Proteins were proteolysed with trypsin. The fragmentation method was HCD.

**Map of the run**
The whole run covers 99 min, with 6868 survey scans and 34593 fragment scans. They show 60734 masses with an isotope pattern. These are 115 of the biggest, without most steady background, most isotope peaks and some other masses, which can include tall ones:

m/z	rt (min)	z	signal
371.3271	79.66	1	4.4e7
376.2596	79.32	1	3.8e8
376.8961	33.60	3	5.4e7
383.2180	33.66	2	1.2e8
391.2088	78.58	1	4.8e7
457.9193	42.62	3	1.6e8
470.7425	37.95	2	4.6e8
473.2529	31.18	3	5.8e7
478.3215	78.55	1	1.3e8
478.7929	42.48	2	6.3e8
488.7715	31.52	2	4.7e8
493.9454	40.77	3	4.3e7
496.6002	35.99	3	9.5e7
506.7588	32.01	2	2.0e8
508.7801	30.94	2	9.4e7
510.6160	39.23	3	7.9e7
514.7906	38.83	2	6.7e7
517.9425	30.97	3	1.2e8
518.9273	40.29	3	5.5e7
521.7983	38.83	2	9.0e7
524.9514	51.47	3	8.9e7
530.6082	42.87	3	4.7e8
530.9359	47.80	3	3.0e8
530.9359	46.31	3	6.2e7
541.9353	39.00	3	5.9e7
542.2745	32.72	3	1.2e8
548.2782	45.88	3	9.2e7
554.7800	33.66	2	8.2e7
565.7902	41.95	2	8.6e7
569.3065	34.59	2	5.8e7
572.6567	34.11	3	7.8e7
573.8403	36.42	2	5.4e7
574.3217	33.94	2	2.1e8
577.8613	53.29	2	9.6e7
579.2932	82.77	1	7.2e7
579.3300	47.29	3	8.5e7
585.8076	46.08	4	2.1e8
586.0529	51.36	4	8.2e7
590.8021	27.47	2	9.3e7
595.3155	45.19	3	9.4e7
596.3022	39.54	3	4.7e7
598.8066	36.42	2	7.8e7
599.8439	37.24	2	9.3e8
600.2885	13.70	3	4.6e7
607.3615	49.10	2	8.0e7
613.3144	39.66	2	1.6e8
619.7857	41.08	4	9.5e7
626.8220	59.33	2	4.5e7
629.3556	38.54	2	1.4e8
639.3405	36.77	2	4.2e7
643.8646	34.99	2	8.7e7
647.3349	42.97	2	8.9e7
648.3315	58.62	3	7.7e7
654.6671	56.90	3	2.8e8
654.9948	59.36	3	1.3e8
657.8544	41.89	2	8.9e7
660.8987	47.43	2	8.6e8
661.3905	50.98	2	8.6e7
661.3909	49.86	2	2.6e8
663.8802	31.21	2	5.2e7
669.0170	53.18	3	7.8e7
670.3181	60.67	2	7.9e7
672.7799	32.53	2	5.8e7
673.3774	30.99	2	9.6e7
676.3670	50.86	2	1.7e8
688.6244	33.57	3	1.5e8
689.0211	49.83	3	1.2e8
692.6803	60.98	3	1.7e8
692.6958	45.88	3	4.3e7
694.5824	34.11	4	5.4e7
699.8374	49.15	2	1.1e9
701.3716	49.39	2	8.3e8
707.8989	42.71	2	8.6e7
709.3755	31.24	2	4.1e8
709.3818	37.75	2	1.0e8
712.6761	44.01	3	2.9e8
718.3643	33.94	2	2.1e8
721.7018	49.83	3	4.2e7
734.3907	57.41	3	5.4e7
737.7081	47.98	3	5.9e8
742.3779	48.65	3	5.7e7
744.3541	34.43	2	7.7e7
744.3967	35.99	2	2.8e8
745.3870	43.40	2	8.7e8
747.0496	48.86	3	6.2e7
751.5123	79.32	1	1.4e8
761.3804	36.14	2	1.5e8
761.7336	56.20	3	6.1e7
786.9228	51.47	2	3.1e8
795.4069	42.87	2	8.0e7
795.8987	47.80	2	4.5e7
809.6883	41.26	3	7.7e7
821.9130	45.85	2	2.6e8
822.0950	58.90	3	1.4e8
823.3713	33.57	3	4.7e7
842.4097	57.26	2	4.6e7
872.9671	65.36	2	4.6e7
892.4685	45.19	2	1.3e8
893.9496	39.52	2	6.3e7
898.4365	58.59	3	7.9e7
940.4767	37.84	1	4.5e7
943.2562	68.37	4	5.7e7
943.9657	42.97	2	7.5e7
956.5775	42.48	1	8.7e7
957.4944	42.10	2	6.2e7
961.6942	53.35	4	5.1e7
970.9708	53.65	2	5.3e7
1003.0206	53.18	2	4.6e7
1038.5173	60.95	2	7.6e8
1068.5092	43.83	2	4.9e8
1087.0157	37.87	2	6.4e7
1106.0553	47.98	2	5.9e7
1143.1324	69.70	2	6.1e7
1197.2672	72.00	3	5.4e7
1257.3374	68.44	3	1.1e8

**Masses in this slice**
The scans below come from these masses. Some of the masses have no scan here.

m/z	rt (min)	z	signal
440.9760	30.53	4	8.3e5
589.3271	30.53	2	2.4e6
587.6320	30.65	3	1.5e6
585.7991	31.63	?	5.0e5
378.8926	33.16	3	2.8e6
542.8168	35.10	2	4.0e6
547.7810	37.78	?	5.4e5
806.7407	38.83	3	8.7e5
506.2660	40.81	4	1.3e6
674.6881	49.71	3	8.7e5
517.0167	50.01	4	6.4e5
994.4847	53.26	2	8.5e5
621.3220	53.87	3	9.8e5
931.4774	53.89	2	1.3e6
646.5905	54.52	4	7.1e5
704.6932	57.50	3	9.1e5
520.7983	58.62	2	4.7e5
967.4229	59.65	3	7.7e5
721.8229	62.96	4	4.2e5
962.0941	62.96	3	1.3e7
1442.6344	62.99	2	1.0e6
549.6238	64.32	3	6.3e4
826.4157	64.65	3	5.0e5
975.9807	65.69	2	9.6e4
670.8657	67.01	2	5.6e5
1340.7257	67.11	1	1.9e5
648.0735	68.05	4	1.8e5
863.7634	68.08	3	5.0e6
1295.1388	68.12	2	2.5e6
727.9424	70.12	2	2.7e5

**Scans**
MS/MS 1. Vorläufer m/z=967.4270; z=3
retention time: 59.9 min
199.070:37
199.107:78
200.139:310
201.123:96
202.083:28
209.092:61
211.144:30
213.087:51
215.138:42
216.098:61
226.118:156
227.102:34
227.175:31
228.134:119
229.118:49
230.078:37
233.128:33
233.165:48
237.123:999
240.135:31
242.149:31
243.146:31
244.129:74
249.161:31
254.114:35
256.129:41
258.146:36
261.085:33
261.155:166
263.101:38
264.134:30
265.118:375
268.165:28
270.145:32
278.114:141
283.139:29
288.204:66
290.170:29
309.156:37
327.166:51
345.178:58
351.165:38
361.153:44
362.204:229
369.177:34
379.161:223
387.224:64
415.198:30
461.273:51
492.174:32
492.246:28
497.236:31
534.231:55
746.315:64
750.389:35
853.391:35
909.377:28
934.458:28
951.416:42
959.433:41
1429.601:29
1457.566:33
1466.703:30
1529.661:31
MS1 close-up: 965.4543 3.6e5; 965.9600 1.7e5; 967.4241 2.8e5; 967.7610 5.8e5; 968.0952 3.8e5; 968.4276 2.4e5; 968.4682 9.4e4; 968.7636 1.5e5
Peak identities:
ion	m/z
a2	237.123
b2	265.118
int. NI-CO	200.139
y3	362.204
b3	379.161
y2	261.155
int. YN	278.114
int. NI	228.134
int. TV	201.123
y2-NH3	244.129
int. TN	216.098
y3-NH3	345.178
int. DFRD	534.231
int. DP	213.087
y4	461.273
b3-H2O	361.153
y16++	959.433
int. FD	263.101
a3	351.165
int. DN	230.078
y14++	853.391
y7	750.389
int. FDND	492.174
y2-H2O	243.146
y8-H2O	934.458
int. DN-CO	202.083
b4	492.246
Plausible peptides: {"TYNIFDNDPDFRDDYGW[+15.9949]TSTVTNK": "35%"}

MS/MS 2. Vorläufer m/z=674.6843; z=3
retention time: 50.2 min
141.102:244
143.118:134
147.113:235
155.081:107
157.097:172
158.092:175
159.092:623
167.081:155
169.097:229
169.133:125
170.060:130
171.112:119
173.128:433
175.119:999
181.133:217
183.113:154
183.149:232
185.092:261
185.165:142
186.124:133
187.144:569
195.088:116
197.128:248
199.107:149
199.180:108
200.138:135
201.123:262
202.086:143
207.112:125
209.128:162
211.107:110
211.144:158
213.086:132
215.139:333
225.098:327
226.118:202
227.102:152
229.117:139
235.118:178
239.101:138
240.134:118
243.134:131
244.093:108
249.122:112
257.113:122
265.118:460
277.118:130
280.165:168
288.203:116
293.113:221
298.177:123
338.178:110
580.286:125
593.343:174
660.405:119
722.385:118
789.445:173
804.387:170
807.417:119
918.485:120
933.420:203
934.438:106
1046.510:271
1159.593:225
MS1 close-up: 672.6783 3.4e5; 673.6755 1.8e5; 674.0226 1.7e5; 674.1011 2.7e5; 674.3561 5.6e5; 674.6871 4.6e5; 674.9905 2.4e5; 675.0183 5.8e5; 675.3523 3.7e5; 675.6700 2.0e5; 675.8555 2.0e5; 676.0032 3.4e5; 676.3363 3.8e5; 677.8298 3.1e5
Peak identities:
ion	m/z
y1	175.119
a2	265.118
y8	1046.510
y9	1159.593
b2	293.113
y7	933.420
y1-NH3	158.092
y6	804.387
y5++	338.178
Plausible peptides: {"YETIEKVLLEEQEKDR": "90%"}

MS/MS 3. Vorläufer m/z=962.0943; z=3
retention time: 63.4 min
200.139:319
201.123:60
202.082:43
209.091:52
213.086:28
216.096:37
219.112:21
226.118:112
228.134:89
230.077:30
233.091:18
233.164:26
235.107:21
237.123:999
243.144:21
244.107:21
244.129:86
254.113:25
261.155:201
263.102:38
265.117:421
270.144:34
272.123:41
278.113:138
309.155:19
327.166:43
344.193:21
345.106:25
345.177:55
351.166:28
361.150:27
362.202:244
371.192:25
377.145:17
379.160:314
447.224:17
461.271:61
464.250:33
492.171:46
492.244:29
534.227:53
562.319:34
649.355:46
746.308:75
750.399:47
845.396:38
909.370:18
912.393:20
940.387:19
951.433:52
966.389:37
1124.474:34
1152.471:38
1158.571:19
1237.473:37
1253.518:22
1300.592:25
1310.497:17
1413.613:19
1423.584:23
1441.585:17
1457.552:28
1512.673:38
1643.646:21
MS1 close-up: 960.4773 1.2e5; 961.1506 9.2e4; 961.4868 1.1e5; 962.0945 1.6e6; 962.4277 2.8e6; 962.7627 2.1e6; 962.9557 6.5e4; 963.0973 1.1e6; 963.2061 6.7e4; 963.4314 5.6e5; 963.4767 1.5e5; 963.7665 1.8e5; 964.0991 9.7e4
Peak identities:
ion	m/z
a2	237.123
b2	265.117
int. NI-CO	200.139
b3	379.160
y3	362.202
y2	261.155
int. YN	278.113
int. NI	228.134
y2-NH3	244.129
int. PDFRDD	746.308
y4	461.271
int. TV	201.123
y3-NH3	345.177
int. DFRD	534.227
y16++	951.433
y7	750.399
int. FDND	492.171
y6	649.355
int. DN-CO	202.082
int. FD	263.102
y14++	845.396
int. TN	216.096
b8-NH3	966.389
y5	562.319
a4	464.250
int. DN	230.077
b4	492.244
a3	351.166
int. DP	213.086
b3-H2O	361.150
int. DND	345.106
b21-NH3++	1253.518
int. GW	244.107
int. FD-CO	235.107
y2-H2O	243.144
y3-H2O	344.193
int. FDN	377.145
Plausible peptides: {"TYNIFDNDPDFRDDYGWTSTVTNK": "90%"}

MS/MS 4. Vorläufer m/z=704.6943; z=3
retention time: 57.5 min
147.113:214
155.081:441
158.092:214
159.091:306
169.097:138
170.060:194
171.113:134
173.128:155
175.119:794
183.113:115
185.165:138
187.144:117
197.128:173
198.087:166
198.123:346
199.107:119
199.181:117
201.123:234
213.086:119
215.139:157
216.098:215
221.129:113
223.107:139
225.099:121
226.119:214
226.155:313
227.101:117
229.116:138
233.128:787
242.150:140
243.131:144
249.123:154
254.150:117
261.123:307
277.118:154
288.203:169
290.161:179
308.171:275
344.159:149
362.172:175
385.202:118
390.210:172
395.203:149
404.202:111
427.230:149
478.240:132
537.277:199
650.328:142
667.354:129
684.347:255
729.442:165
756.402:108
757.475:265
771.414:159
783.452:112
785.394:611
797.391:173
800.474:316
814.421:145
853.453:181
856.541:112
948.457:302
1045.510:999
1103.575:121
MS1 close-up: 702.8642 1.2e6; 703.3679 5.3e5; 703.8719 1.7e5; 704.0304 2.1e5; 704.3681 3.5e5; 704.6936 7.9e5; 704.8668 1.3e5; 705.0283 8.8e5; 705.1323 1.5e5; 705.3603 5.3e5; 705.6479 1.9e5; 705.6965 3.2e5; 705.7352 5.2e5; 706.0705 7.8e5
Peak identities: no ion series assigned
Plausible peptides: no peptide assigned

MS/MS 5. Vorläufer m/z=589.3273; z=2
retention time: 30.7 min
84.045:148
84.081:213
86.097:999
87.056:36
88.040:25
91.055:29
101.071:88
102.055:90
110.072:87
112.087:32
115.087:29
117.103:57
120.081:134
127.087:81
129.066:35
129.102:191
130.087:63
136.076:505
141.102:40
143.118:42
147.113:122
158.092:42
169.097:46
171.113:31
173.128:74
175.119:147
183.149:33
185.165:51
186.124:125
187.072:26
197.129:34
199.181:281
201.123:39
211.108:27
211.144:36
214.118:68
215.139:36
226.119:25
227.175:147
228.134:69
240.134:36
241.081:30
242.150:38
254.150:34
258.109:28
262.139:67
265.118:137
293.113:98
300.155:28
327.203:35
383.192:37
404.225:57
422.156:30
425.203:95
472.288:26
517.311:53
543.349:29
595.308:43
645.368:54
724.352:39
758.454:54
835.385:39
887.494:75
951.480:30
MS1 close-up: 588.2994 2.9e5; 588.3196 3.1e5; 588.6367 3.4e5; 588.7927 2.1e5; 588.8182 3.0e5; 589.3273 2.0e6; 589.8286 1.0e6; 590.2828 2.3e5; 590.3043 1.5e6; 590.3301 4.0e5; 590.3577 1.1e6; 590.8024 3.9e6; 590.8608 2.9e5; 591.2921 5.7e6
Peak identities:
ion	m/z
imm L/I	86.097
imm Y	136.076
a2	199.181
imm K-NH3	84.081
y1-H2O	129.102
imm E-H2O	84.045
b2	227.175
y1	147.113
y3	425.203
imm E	102.055
imm Q	101.071
int. VQ	228.134
y2	262.139
y1-NH3	130.087
y5	595.308
int. GI-CO	143.118
y6	724.352
y7-NH3	835.385
int. GI	171.113
y8	951.480
int. EGI	300.155
int. QE	258.109
int. EG	187.072
imm D	88.040
Plausible peptides: {"ILVQEGIYDK": "99%"}

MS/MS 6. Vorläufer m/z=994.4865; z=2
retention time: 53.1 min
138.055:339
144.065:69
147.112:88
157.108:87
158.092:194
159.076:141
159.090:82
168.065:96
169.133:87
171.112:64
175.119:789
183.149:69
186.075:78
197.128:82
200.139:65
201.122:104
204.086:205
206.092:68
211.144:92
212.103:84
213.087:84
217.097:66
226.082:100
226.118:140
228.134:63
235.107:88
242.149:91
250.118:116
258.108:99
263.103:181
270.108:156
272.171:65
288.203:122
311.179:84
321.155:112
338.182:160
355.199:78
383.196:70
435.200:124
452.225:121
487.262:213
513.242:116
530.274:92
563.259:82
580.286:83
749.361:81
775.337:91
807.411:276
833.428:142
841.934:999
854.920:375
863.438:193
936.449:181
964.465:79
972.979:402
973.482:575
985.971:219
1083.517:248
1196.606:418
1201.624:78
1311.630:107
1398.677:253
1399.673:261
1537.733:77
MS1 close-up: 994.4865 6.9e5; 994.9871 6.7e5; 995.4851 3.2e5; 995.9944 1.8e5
Peak identities:
ion	m/z
y1	175.119
y9	1196.606
y13-NH3++	854.920
y6	807.411
y11 M+1	1399.673
y11	1398.677
y8	1083.517
parent-NH3++	985.971
y1-NH3	158.092
y13++	863.438
b2	263.103
y7	936.449
y2	338.182
y3-NH3	435.200
y3	452.225
y2-NH3	321.155
y10	1311.630
int. LQ	242.149
b6-NH3	775.337
a2	235.107
y1-H2O	157.108
y4	580.286
y4-NH3	563.259
y12-NH3	1537.733
int. NL-CO	200.139
int. NL	228.134
Plausible peptides: {"FDK[+43.0058]RSDLFENLQNYR": "80%", "[+43.0058]-FDKRSDLFENLQNYR": "10%"}

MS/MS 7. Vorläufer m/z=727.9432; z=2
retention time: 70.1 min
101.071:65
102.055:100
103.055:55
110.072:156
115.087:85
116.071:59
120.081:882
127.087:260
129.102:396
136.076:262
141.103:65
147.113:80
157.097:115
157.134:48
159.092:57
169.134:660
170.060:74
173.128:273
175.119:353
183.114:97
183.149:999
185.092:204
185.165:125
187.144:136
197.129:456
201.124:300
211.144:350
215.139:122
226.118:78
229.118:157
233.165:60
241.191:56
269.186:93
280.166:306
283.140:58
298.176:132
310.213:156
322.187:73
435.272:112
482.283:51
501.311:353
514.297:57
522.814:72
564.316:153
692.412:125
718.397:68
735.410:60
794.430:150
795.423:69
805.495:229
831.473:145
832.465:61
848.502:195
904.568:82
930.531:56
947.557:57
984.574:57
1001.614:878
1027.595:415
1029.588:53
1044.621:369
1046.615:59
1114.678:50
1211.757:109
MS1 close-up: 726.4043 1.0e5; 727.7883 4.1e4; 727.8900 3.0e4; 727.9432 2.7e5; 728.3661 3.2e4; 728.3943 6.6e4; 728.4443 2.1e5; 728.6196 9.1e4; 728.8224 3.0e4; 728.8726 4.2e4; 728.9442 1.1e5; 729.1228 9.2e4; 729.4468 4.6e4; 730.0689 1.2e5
Peak identities:
ion	m/z
imm F	120.081
y8-NH3	1027.595
y8	1044.621
y1	175.119
b3-H2O	280.166
b2	201.124
a2	173.128
y6	848.502
int. LPV	310.213
y4	564.316
y6-NH3	831.473
b3	298.176
y3	435.272
imm E	102.055
b2-H2O	183.114
y2	322.187
y8++	522.814
y5-NH3	718.397
y5	735.410
y7	947.557
y8-NH3++	514.297
y7-NH3	930.531
Plausible peptides: {"ISPLPVLK[+43.0058]EIFR": "45%", "ISPLPVIK[+43.0058]EIFR": "45%"}

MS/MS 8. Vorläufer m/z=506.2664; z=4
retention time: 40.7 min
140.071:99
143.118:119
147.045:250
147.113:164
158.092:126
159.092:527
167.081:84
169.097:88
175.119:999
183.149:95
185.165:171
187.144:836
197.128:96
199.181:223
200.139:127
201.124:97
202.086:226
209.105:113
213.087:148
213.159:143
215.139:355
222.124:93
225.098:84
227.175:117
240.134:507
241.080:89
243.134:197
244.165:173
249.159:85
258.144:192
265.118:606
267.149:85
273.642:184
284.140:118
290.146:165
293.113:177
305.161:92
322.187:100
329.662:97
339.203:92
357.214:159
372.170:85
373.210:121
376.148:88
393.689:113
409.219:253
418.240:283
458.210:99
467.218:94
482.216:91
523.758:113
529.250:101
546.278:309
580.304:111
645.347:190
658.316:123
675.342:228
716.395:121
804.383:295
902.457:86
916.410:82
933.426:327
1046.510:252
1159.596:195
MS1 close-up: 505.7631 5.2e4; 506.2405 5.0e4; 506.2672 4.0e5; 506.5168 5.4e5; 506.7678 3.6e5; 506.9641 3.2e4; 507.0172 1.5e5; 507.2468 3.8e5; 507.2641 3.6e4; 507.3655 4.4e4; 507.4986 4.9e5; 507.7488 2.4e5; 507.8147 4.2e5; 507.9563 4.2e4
Same neutral mass as scan 2, at another charge, but 10 min earlier. Recurring here: scan 2's b2, y1, y6, y7, y8 and y9.
Peak identities:
ion	m/z
y1	175.119
a2	265.118
y7	933.426
y6	804.383
y3	418.240
y8	1046.510
y5	675.342
y9	1159.596
b2	293.113
y2	290.146
int. EKV	357.214
y1-NH3	158.092
y5-NH3	658.316
y8++	523.758
y6-H2O++	393.689
y9++	580.304
y7-H2O++	458.210
y5-NH3++	329.662
y7++	467.218
int. EKV-H2O	339.203
b3-H2O	376.148
Plausible peptides: {"YETIEKVLLEEQEKDR": "99%"}

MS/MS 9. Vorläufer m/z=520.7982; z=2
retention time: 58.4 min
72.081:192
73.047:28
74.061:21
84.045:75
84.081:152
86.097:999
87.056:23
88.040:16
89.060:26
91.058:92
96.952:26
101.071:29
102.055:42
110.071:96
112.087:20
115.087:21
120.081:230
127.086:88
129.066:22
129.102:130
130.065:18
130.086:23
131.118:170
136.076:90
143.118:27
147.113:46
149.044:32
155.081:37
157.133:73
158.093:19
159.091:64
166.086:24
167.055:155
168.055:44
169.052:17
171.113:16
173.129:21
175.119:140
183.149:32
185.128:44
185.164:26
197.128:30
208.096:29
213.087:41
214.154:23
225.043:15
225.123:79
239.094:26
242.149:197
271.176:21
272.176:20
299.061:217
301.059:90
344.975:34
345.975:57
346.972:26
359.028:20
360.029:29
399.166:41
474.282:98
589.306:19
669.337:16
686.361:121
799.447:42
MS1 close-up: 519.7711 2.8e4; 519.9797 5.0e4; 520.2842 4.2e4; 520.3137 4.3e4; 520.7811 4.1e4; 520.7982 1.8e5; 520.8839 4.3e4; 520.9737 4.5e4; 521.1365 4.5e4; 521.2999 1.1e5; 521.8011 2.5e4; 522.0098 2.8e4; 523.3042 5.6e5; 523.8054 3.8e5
Peak identities:
ion	m/z
imm L/I	86.097
b2	242.149
y1	175.119
y5	686.361
y3	474.282
b2-NH3	225.123
imm Q-NH3	84.045
imm W	159.091
y6	799.447
int. PDW	399.166
imm Q	101.071
a2	214.154
y2-NH3	271.176
imm R-NH3	112.087
y1-NH3	158.093
y4	589.306
y5-NH3	669.337
imm D	88.040
Plausible peptides: {"LQLPDWLR": "98%"}

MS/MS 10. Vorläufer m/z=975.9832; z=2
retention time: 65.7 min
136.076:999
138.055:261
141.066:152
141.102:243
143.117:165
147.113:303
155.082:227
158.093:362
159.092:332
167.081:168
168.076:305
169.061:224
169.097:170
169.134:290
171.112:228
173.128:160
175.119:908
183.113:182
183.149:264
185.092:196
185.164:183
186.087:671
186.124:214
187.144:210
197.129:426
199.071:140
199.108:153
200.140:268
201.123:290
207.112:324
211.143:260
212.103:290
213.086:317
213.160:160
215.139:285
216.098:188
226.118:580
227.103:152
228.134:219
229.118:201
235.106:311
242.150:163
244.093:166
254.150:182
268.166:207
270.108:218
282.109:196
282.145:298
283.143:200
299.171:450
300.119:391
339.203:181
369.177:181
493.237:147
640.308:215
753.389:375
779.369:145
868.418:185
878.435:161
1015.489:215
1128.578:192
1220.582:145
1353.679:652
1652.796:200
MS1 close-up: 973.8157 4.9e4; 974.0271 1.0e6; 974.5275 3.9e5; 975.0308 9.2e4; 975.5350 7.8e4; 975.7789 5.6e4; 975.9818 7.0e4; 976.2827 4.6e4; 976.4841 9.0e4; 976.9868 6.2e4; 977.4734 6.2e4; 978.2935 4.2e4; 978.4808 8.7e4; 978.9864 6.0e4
Peak identities:
ion	m/z
y1	175.119
b2	186.087
y12	1353.679
b3	299.171
int. PSD	300.119
y7	753.389
a2	158.093
b2-H2O	168.076
b3-NH3	282.145
b2-NH3	169.061
y9	1015.489
y6	640.308
int. GIP	268.166
y15	1652.796
int. PSD-H2O	282.109
y10	1128.578
y8	868.418
int. PQL	339.203
y5	493.237
Plausible peptides: {"QGIPSDPQLFDIFGSSSR": "99%"}

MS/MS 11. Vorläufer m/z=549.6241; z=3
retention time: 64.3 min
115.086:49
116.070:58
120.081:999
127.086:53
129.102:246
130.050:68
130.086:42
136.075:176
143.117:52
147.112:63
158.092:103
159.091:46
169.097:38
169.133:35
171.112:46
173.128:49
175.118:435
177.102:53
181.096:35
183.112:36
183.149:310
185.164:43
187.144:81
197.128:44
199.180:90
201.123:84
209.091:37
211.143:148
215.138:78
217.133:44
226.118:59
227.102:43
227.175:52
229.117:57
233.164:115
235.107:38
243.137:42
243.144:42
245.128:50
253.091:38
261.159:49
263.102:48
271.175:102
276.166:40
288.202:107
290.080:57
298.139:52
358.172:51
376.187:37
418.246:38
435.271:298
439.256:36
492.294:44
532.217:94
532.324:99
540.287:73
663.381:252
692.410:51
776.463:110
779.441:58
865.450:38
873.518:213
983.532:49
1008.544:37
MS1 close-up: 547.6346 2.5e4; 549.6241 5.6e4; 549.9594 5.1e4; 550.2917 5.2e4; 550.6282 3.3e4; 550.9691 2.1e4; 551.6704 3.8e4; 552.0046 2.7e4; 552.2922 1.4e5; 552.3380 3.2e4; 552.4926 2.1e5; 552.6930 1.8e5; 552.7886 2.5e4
Peak identities:
ion	m/z
imm F	120.081
y1	175.118
int. PL-CO	183.149
y3	435.271
y5	663.381
y7	873.518
int. PL	211.143
int. FL-CO	233.164
y6	776.463
y2	288.202
y1-NH3	158.092
y2-NH3	271.175
b4	532.217
int. LL-CO	199.180
int. LD-CO	201.123
b2-NH3	226.118
int. DC[+71.0371]	290.080
int. LD	229.117
int. LL	227.175
b3	358.172
int. FL	261.159
int. DF	263.102
int. EP	227.102
b2	243.144
y3-NH3	418.246
int. DF-CO	235.107
int. EP-H2O	209.091
int. LDF	376.187
int. PLLD	439.256
Plausible peptides: {"NKDC[+71.0371]LEPLLDFLR": "90%"}

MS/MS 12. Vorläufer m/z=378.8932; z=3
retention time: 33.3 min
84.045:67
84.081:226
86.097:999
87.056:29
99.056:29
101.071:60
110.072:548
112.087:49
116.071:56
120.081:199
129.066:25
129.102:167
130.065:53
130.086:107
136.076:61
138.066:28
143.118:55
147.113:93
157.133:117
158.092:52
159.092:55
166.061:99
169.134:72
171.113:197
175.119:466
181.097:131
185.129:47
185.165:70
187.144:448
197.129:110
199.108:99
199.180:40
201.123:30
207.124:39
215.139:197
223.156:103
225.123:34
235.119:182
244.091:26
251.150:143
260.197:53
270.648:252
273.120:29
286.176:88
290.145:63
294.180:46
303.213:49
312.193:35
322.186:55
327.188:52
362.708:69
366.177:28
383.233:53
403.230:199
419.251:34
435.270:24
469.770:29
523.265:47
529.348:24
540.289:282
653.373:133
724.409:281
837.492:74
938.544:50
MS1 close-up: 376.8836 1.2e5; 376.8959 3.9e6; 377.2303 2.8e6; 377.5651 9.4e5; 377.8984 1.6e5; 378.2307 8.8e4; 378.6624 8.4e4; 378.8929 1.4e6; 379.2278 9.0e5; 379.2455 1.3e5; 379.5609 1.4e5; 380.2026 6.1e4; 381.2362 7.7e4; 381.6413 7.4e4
Peak identities:
ion	m/z
imm L/I	86.097
imm H	110.072
y1	175.119
int. TL-CO	187.144
y4	540.289
y6	724.409
y4++	270.648
y3	403.230
int. PT-CO	171.113
int. TL	215.139
int. IH	251.150
y5	653.373
int. PT-H2O	181.097
int. LA-CO	157.133
b2	197.129
int. IH-CO	223.156
int. PT	199.108
int. TLA	286.176
y7	837.492
a2	169.134
y6++	362.708
y2	290.145
int. AIH	322.186
y5++	327.188
y1-NH3	158.092
y8	938.544
imm R-NH3	112.087
y4-NH3	523.265
int. LA	185.129
int. PTL-H2O	294.180
int. PTL	312.193
y7++	419.251
y8++	469.770
y2-NH3	273.120
int. HLD	366.177
int. LAIH	435.270
Plausible peptides: {"VPTLAIHLDR": "99%"}

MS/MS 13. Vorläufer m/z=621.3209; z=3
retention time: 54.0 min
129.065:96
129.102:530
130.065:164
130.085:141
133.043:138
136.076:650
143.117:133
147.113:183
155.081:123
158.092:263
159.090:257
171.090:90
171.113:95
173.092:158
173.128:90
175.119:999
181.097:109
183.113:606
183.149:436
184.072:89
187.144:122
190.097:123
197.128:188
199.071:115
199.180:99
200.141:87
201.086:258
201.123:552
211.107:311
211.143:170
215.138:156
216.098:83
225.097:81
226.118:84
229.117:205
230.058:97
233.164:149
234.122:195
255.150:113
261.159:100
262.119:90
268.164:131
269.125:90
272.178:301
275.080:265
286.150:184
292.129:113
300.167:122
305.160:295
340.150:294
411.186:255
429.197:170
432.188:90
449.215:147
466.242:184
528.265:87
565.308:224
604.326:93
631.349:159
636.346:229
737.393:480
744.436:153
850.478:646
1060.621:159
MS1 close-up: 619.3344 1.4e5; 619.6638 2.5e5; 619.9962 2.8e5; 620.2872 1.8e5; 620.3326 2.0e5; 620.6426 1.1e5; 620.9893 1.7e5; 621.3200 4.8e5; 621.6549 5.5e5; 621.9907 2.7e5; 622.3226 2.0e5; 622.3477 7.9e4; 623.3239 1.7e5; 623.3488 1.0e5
Peak identities:
ion	m/z
y1	175.119
imm Y	136.076
y7	850.478
a2	201.123
y6	737.393
int. PI-CO	183.149
b2-H2O	211.107
b3-H2O	340.150
int. C[+57.0215]N	275.080
y1-NH3	158.092
int. EA	201.086
b4-H2O	411.186
y5	636.346
y4	565.308
b2	229.117
int. IT-H2O	197.128
y3	466.242
y2-NH3	286.150
b4	429.197
int. PI	211.143
y9	1060.621
int. TA	173.092
int. IT	215.138
y3-NH3	449.215
imm C(cam)	133.043
int. AV-CO	143.117
int. TA-H2O	155.081
int. IT-CO	187.144
int. YQ	292.129
int. AV	171.113
b5	528.265
Plausible peptides: {"EVEAVC[+57.0215]NPIITAVYQR": "99%"}

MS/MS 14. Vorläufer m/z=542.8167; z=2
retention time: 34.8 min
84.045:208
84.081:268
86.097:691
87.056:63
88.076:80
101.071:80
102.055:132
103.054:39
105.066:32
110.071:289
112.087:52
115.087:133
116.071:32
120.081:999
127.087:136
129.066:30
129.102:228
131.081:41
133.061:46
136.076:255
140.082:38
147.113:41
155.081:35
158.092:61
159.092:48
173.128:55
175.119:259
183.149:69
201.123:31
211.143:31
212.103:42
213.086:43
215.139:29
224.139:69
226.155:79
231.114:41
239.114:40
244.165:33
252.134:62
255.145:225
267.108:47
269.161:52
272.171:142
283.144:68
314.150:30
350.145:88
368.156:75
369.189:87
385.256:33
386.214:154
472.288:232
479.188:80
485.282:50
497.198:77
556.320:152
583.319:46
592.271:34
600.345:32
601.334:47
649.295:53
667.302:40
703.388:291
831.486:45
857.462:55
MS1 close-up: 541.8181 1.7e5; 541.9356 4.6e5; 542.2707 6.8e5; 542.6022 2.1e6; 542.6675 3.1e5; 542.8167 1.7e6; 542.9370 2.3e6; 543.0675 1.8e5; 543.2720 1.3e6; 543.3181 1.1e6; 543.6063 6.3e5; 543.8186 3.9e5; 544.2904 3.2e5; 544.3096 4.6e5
Peak identities:
ion	m/z
imm L/I	86.097
y1	175.119
y4	472.288
imm Q-NH3	84.045
imm Q	101.071
imm N	87.056
y1-NH3	158.092
imm R-NH3	112.087
b4	485.282
y5-NH3	583.319
y3	385.256
y5	600.345
b2	215.139
Plausible peptides: {"TLRNQSPLR": "70%"}

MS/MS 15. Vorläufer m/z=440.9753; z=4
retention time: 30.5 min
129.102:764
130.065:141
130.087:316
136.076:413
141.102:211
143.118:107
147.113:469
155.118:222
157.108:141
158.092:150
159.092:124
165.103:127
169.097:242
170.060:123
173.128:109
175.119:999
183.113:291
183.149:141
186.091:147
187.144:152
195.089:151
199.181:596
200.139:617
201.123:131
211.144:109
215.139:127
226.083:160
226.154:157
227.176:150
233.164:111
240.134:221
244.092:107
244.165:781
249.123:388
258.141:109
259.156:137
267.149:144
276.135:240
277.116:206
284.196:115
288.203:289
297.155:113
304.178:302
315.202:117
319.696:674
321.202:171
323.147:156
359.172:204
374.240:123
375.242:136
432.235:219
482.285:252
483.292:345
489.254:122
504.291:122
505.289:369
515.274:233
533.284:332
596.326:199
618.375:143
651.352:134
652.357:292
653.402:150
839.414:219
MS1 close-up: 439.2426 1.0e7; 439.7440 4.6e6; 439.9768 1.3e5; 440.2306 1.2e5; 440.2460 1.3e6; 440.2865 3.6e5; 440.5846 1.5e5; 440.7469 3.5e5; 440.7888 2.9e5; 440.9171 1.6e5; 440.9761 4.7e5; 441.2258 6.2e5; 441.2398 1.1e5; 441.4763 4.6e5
Peak identities:
ion	m/z
y1	175.119
a4	505.289
b4	533.284
b2	304.178
y2	288.203
y4	482.285
b4-H2O	515.274
y7	839.414
b3	432.235
y5	596.326
y1-NH3	158.092
b4++	267.149
y1-H2O	157.108
b4-H2O++	258.141
Plausible peptides: {"RFQTLFENENGHIR": "99%"}

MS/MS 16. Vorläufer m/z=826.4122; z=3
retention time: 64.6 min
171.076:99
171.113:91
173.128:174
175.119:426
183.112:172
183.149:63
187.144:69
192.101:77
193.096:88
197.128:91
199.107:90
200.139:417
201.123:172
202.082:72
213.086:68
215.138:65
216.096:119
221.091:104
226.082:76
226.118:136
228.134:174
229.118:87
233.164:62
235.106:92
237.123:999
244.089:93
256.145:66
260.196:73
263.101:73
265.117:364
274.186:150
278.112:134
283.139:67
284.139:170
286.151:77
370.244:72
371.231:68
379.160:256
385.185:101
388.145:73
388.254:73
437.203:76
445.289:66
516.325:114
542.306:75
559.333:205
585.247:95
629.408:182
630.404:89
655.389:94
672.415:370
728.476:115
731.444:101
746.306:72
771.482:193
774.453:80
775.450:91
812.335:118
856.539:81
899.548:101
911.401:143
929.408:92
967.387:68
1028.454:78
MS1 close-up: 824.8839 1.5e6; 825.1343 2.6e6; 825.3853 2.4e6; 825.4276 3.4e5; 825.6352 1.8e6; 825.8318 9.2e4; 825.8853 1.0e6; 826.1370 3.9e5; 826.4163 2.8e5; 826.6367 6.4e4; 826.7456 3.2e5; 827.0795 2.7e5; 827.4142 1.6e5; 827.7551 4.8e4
Peak identities:
ion	m/z
y1	175.119
y5	672.415
y4	559.333
y6	771.482
y2	274.186
b8-H2O	911.401
b7-H2O	812.335
b3	385.185
y7	899.548
int. PWWD	585.247
y5-NH3	655.389
b8	929.408
a2	171.113
b2	199.107
y4-NH3	542.306
int. GSNE	388.145
y3	445.289
Plausible peptides: {"TPWWDGSVVYGSNEQVLNK[+43.0058]VR": "90%"}

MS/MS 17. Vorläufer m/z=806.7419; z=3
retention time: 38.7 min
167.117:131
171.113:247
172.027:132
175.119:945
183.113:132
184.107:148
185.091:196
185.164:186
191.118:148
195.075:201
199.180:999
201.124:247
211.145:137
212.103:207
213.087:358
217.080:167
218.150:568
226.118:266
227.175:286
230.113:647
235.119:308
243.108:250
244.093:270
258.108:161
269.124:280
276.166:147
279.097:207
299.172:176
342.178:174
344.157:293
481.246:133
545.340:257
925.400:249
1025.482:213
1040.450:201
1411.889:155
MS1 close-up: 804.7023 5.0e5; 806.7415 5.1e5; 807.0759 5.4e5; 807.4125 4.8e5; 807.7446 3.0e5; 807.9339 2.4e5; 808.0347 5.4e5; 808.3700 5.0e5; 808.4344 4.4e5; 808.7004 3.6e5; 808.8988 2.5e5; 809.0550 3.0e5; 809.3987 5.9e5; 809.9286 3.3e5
Peak identities: no ion series assigned
Plausible peptides: unidentified

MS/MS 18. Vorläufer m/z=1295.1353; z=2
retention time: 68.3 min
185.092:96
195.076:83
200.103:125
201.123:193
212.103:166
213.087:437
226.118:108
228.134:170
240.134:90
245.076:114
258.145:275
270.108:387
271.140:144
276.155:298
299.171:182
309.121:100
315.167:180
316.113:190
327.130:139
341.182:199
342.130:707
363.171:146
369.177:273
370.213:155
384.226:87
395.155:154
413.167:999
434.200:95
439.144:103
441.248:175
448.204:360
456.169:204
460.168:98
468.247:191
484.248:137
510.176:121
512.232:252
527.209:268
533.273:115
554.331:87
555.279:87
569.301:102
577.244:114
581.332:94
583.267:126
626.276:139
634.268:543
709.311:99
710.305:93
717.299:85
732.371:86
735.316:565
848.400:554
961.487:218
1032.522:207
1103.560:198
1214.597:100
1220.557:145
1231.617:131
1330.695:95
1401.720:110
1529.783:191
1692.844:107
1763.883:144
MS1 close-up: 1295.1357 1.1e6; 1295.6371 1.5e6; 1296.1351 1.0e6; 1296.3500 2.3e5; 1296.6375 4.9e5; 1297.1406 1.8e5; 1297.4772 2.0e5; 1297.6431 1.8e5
Peak identities:
ion	m/z
int. PDEA	413.167
int. PDE	342.130
y7	735.316
y8	848.400
y6	634.268
y4	448.204
y2	276.155
y2-H2O	258.145
int. PDEAV	512.232
y9	961.487
y10	1032.522
int. NPDE	456.169
y11	1103.560
b2	201.123
y16	1529.783
int. DEA	316.113
int. AVQ	299.171
b3	315.167
int. QAA	271.140
y18	1763.883
int. NPD	327.130
y12	1231.617
int. GAA	200.103
y5	577.244
y14	1401.720
y17	1692.844
y12-NH3	1214.597
b7-H2O	709.311
y13	1330.695
b7-NH3	710.305
int. QAAI	384.226
y7-H2O	717.299
Plausible peptides: {"SINPDEAVAYGAAVQAAILTGEGDEK": "99%"}

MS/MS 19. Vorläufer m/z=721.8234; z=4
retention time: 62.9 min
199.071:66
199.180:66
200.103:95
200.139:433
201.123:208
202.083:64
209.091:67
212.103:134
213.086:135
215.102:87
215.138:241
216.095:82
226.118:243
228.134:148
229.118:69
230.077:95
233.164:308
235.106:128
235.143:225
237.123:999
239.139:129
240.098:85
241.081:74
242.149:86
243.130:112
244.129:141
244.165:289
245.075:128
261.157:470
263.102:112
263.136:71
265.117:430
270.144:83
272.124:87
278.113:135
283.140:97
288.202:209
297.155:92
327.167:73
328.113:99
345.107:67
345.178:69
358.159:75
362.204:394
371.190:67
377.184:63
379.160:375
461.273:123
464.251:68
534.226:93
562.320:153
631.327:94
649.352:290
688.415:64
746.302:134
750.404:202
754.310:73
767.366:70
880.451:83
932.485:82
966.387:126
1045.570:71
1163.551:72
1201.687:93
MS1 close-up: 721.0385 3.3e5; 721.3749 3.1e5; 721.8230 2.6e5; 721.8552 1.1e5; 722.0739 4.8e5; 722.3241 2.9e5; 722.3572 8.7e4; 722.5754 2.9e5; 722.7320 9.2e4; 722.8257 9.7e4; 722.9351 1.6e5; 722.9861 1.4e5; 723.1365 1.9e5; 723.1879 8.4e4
Same neutral mass as scan 3, at another charge and at about the same time. The peaks in common include scan 3's b2, b3, y2, y3, y4, y5, y6 and y7.
Peak identities:
ion	m/z
a2	237.123
y2	261.157
b2	265.117
y3	362.204
b3	379.160
y6	649.352
y7	750.404
y5	562.320
y2-NH3	244.129
b8-NH3	966.387
y4	461.273
int. DPD	328.113
y3-NH3	345.178
int. DND	345.107
Plausible peptides: {"TYNIFDNDPDFRDDYGWTSTVTNK": "90%"}

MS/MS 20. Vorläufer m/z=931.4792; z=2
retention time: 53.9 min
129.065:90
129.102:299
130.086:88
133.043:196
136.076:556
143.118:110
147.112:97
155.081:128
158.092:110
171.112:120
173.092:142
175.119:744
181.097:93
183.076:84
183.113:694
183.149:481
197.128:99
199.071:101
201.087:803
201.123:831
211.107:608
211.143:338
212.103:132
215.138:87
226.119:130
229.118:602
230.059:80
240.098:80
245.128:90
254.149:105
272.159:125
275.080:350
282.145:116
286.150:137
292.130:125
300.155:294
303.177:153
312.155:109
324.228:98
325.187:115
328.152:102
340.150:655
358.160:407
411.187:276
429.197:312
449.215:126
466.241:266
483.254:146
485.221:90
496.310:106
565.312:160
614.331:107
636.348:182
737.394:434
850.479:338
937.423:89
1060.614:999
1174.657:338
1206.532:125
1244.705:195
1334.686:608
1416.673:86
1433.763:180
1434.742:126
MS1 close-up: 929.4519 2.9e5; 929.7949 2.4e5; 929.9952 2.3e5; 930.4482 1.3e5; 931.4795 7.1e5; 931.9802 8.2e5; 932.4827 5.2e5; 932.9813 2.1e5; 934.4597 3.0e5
The same neutral mass as scan 13, in a different charge state and at about the same time. The peaks in common include that scan's b4, y1, y3, y4, y5, y6, y7 and y9.
Peak identities:
ion	m/z
y9	1060.614
a2	201.123
int. EA	201.087
y1	175.119
b3-H2O	340.150
b2-H2O	211.107
y11	1334.686
b2	229.118
imm Y	136.076
int. PI-CO	183.149
y6	737.394
b3	358.160
int. C[+57.0215]N	275.080
y7	850.479
y10	1174.657
int. PI	211.143
b4	429.197
int. VEA	300.155
b4-H2O	411.187
y3	466.241
imm C(cam)	133.043
y5	636.348
y12	1433.763
y4	565.312
y2	303.177
int. TA	173.092
y2-NH3	286.150
int. NP	212.103
int. TA-H2O	155.081
y3-NH3	449.215
int. TAV	272.159
int. YQ	292.130
int. AV	171.112
int. VEA-H2O	282.145
int. NPI	325.187
y1-NH3	158.092
int. AV-CO	143.118
int. PIITA	496.310
int. TAV-H2O	254.149
int. IT-H2O	197.128
int. PII	324.228
int. C[+57.0215]NPI	485.221
int. IT	215.138
int. EA-H2O	183.076
Plausible peptides: {"EVEAVC[+57.0215]NPIITAVYQR": "99%"}

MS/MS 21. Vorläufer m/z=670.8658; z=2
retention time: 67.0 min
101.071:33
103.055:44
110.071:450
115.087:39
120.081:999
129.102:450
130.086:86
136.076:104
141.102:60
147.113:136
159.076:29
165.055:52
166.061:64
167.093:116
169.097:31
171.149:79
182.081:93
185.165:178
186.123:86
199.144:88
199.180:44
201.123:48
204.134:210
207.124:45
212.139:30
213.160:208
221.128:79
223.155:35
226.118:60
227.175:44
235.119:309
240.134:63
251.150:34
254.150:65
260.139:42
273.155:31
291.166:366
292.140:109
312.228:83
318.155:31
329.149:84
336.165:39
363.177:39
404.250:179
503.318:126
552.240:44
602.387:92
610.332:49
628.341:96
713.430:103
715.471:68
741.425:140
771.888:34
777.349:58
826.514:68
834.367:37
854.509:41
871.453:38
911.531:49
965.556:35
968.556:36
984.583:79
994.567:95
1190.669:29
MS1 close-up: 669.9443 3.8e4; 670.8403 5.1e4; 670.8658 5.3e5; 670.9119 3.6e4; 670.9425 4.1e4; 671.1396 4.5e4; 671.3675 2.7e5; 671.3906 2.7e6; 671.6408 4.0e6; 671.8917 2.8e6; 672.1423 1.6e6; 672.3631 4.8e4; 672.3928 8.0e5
Peak identities:
ion	m/z
imm F	120.081
b7	741.425
imm Y	136.076
a7	713.430
b6	628.341
b10-H2O	994.567
y1	182.081
y2	329.149
a8	826.514
b6-H2O	610.332
b9	911.531
b8	854.509
Plausible peptides: {"RSPLSSILGTFY": "99%"}

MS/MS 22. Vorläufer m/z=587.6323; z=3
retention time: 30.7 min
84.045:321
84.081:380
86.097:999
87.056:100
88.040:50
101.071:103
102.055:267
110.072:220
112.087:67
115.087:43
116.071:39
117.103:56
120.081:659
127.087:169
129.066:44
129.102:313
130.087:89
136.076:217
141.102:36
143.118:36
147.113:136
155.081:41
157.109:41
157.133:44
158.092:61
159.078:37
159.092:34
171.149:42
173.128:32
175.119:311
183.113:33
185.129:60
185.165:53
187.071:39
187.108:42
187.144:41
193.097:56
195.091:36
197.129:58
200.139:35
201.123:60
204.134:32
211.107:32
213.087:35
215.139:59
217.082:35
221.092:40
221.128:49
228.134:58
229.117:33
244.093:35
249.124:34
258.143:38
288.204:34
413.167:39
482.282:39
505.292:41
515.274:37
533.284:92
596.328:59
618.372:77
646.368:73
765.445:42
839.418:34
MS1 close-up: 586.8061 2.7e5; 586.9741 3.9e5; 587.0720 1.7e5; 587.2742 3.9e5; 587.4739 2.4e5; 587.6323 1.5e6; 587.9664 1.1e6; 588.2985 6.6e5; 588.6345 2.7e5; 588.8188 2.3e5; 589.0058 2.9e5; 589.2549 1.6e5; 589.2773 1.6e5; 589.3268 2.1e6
The same neutral mass as scan 15, in a different charge state and at about the same time. Recurring here: scan 15's b4, y1, y2, y4, y5 and y7.
Peak identities:
ion	m/z
imm L/I	86.097
imm F	120.081
imm E-H2O	84.045
y1	175.119
imm E	102.055
imm H	110.072
imm Q	101.071
imm N	87.056
b4	533.284
a5	618.372
b5	646.368
imm R-NH3	112.087
y1-NH3	158.092
y5	596.328
int. TL	215.139
int. TL-H2O	197.129
y1-H2O	157.109
a4	505.292
int. TL-CO	187.144
y4	482.282
b4-H2O++	258.143
b4-H2O	515.274
int. EN	244.093
y7	839.418
y2	288.204
Plausible peptides: {"RFQTLFENENGHIR": "99%"}

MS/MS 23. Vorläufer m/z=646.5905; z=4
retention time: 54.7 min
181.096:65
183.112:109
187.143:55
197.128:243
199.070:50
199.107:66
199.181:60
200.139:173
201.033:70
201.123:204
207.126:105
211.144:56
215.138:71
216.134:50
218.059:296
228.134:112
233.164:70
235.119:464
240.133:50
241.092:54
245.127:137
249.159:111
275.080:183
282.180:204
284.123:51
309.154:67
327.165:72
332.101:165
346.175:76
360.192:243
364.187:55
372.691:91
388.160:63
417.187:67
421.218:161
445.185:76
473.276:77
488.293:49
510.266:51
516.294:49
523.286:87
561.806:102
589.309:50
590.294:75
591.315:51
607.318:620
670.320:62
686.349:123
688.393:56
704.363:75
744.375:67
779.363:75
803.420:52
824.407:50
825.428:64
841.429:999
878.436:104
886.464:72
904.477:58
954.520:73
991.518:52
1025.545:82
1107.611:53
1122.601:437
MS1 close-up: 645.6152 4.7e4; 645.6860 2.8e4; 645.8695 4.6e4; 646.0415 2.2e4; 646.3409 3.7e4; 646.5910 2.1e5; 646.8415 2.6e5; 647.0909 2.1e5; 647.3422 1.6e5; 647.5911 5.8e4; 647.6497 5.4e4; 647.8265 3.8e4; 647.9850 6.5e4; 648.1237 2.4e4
Peak identities:
ion	m/z
y7	841.429
y5	607.318
int. PH	235.119
y10	1122.601
int. GC[+57.0215]	218.059
int. PV	197.128
int. PVY	360.192
int. LPA	282.180
int. IS	201.123
int. C[+57.0215]N	275.080
int. NL-CO	200.139
int. GC[+57.0215]N	332.101
y7++	421.218
y2-NH3	245.127
b6-H2O	686.349
int. NL	228.134
int. IS-H2O	183.112
y10++	561.806
y6++	372.691
b5-H2O	523.286
y9	1025.545
int. PVYI	473.276
int. IGC[+57.0215]N	445.185
int. PTF	346.175
y5-NH3	590.294
b6	704.363
y8	954.520
b3-H2O	327.165
b8-H2O	886.464
y6	744.375
int. PT	199.107
int. PT-H2O	181.096
b8	904.477
int. LP	211.144
int. YIS	364.187
y4	510.266
y7-NH3	824.407
y5-H2O	589.309
b2-H2O	199.070
int. SK	216.134
int. PAIPH	516.294
Plausible peptides: {"ESKPVYISIGC[+57.0215]NLPAIPHPTFSR": "90%"}

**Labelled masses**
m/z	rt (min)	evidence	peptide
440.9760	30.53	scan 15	RFQTLFENENGHIR
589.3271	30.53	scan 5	ILVQEGIYDK
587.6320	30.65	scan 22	RFQTLFENENGHIR
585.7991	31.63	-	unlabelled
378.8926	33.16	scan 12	VPTLAIHLDR
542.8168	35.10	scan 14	TLRNQSPLR (uncertain)
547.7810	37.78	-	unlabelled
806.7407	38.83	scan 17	unlabelled
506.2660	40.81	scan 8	YETIEKVLLEEQEKDR
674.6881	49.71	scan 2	YETIEKVLLEEQEKDR
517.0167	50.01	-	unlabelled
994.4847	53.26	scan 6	FDK[+43.0058]RSDLFENLQNYR (site uncertain)
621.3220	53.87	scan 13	EVEAVC[+57.0215]NPIITAVYQR
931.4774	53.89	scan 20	EVEAVC[+57.0215]NPIITAVYQR
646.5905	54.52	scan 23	ESKPVYISIGC[+57.0215]NLPAIPHPTFSR
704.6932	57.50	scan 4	unlabelled
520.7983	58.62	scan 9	LQLPDWLR
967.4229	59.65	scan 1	TYNIFDNDPDFRDDYGW[+15.9949]TSTVTNK (only a guess)
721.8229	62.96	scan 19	TYNIFDNDPDFRDDYGWTSTVTNK
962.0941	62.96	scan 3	TYNIFDNDPDFRDDYGWTSTVTNK
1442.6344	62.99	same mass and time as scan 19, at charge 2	TYNIFDNDPDFRDDYGWTSTVTNK
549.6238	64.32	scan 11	NKDC[+71.0371]LEPLLDFLR
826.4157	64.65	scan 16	TPWWDGSVVYGSNEQVLNK[+43.0058]VR
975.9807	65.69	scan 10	QGIPSDPQLFDIFGSSSR
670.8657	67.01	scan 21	RSPLSSILGTFY
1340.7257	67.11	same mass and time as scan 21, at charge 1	RSPLSSILGTFY
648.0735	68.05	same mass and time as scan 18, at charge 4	SINPDEAVAYGAAVQAAILTGEGDEK
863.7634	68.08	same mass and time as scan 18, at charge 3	SINPDEAVAYGAAVQAAILTGEGDEK
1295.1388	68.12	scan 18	SINPDEAVAYGAAVQAAILTGEGDEK
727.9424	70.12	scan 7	ISPLPVLK[+43.0058]EIFR (I or L uncertain)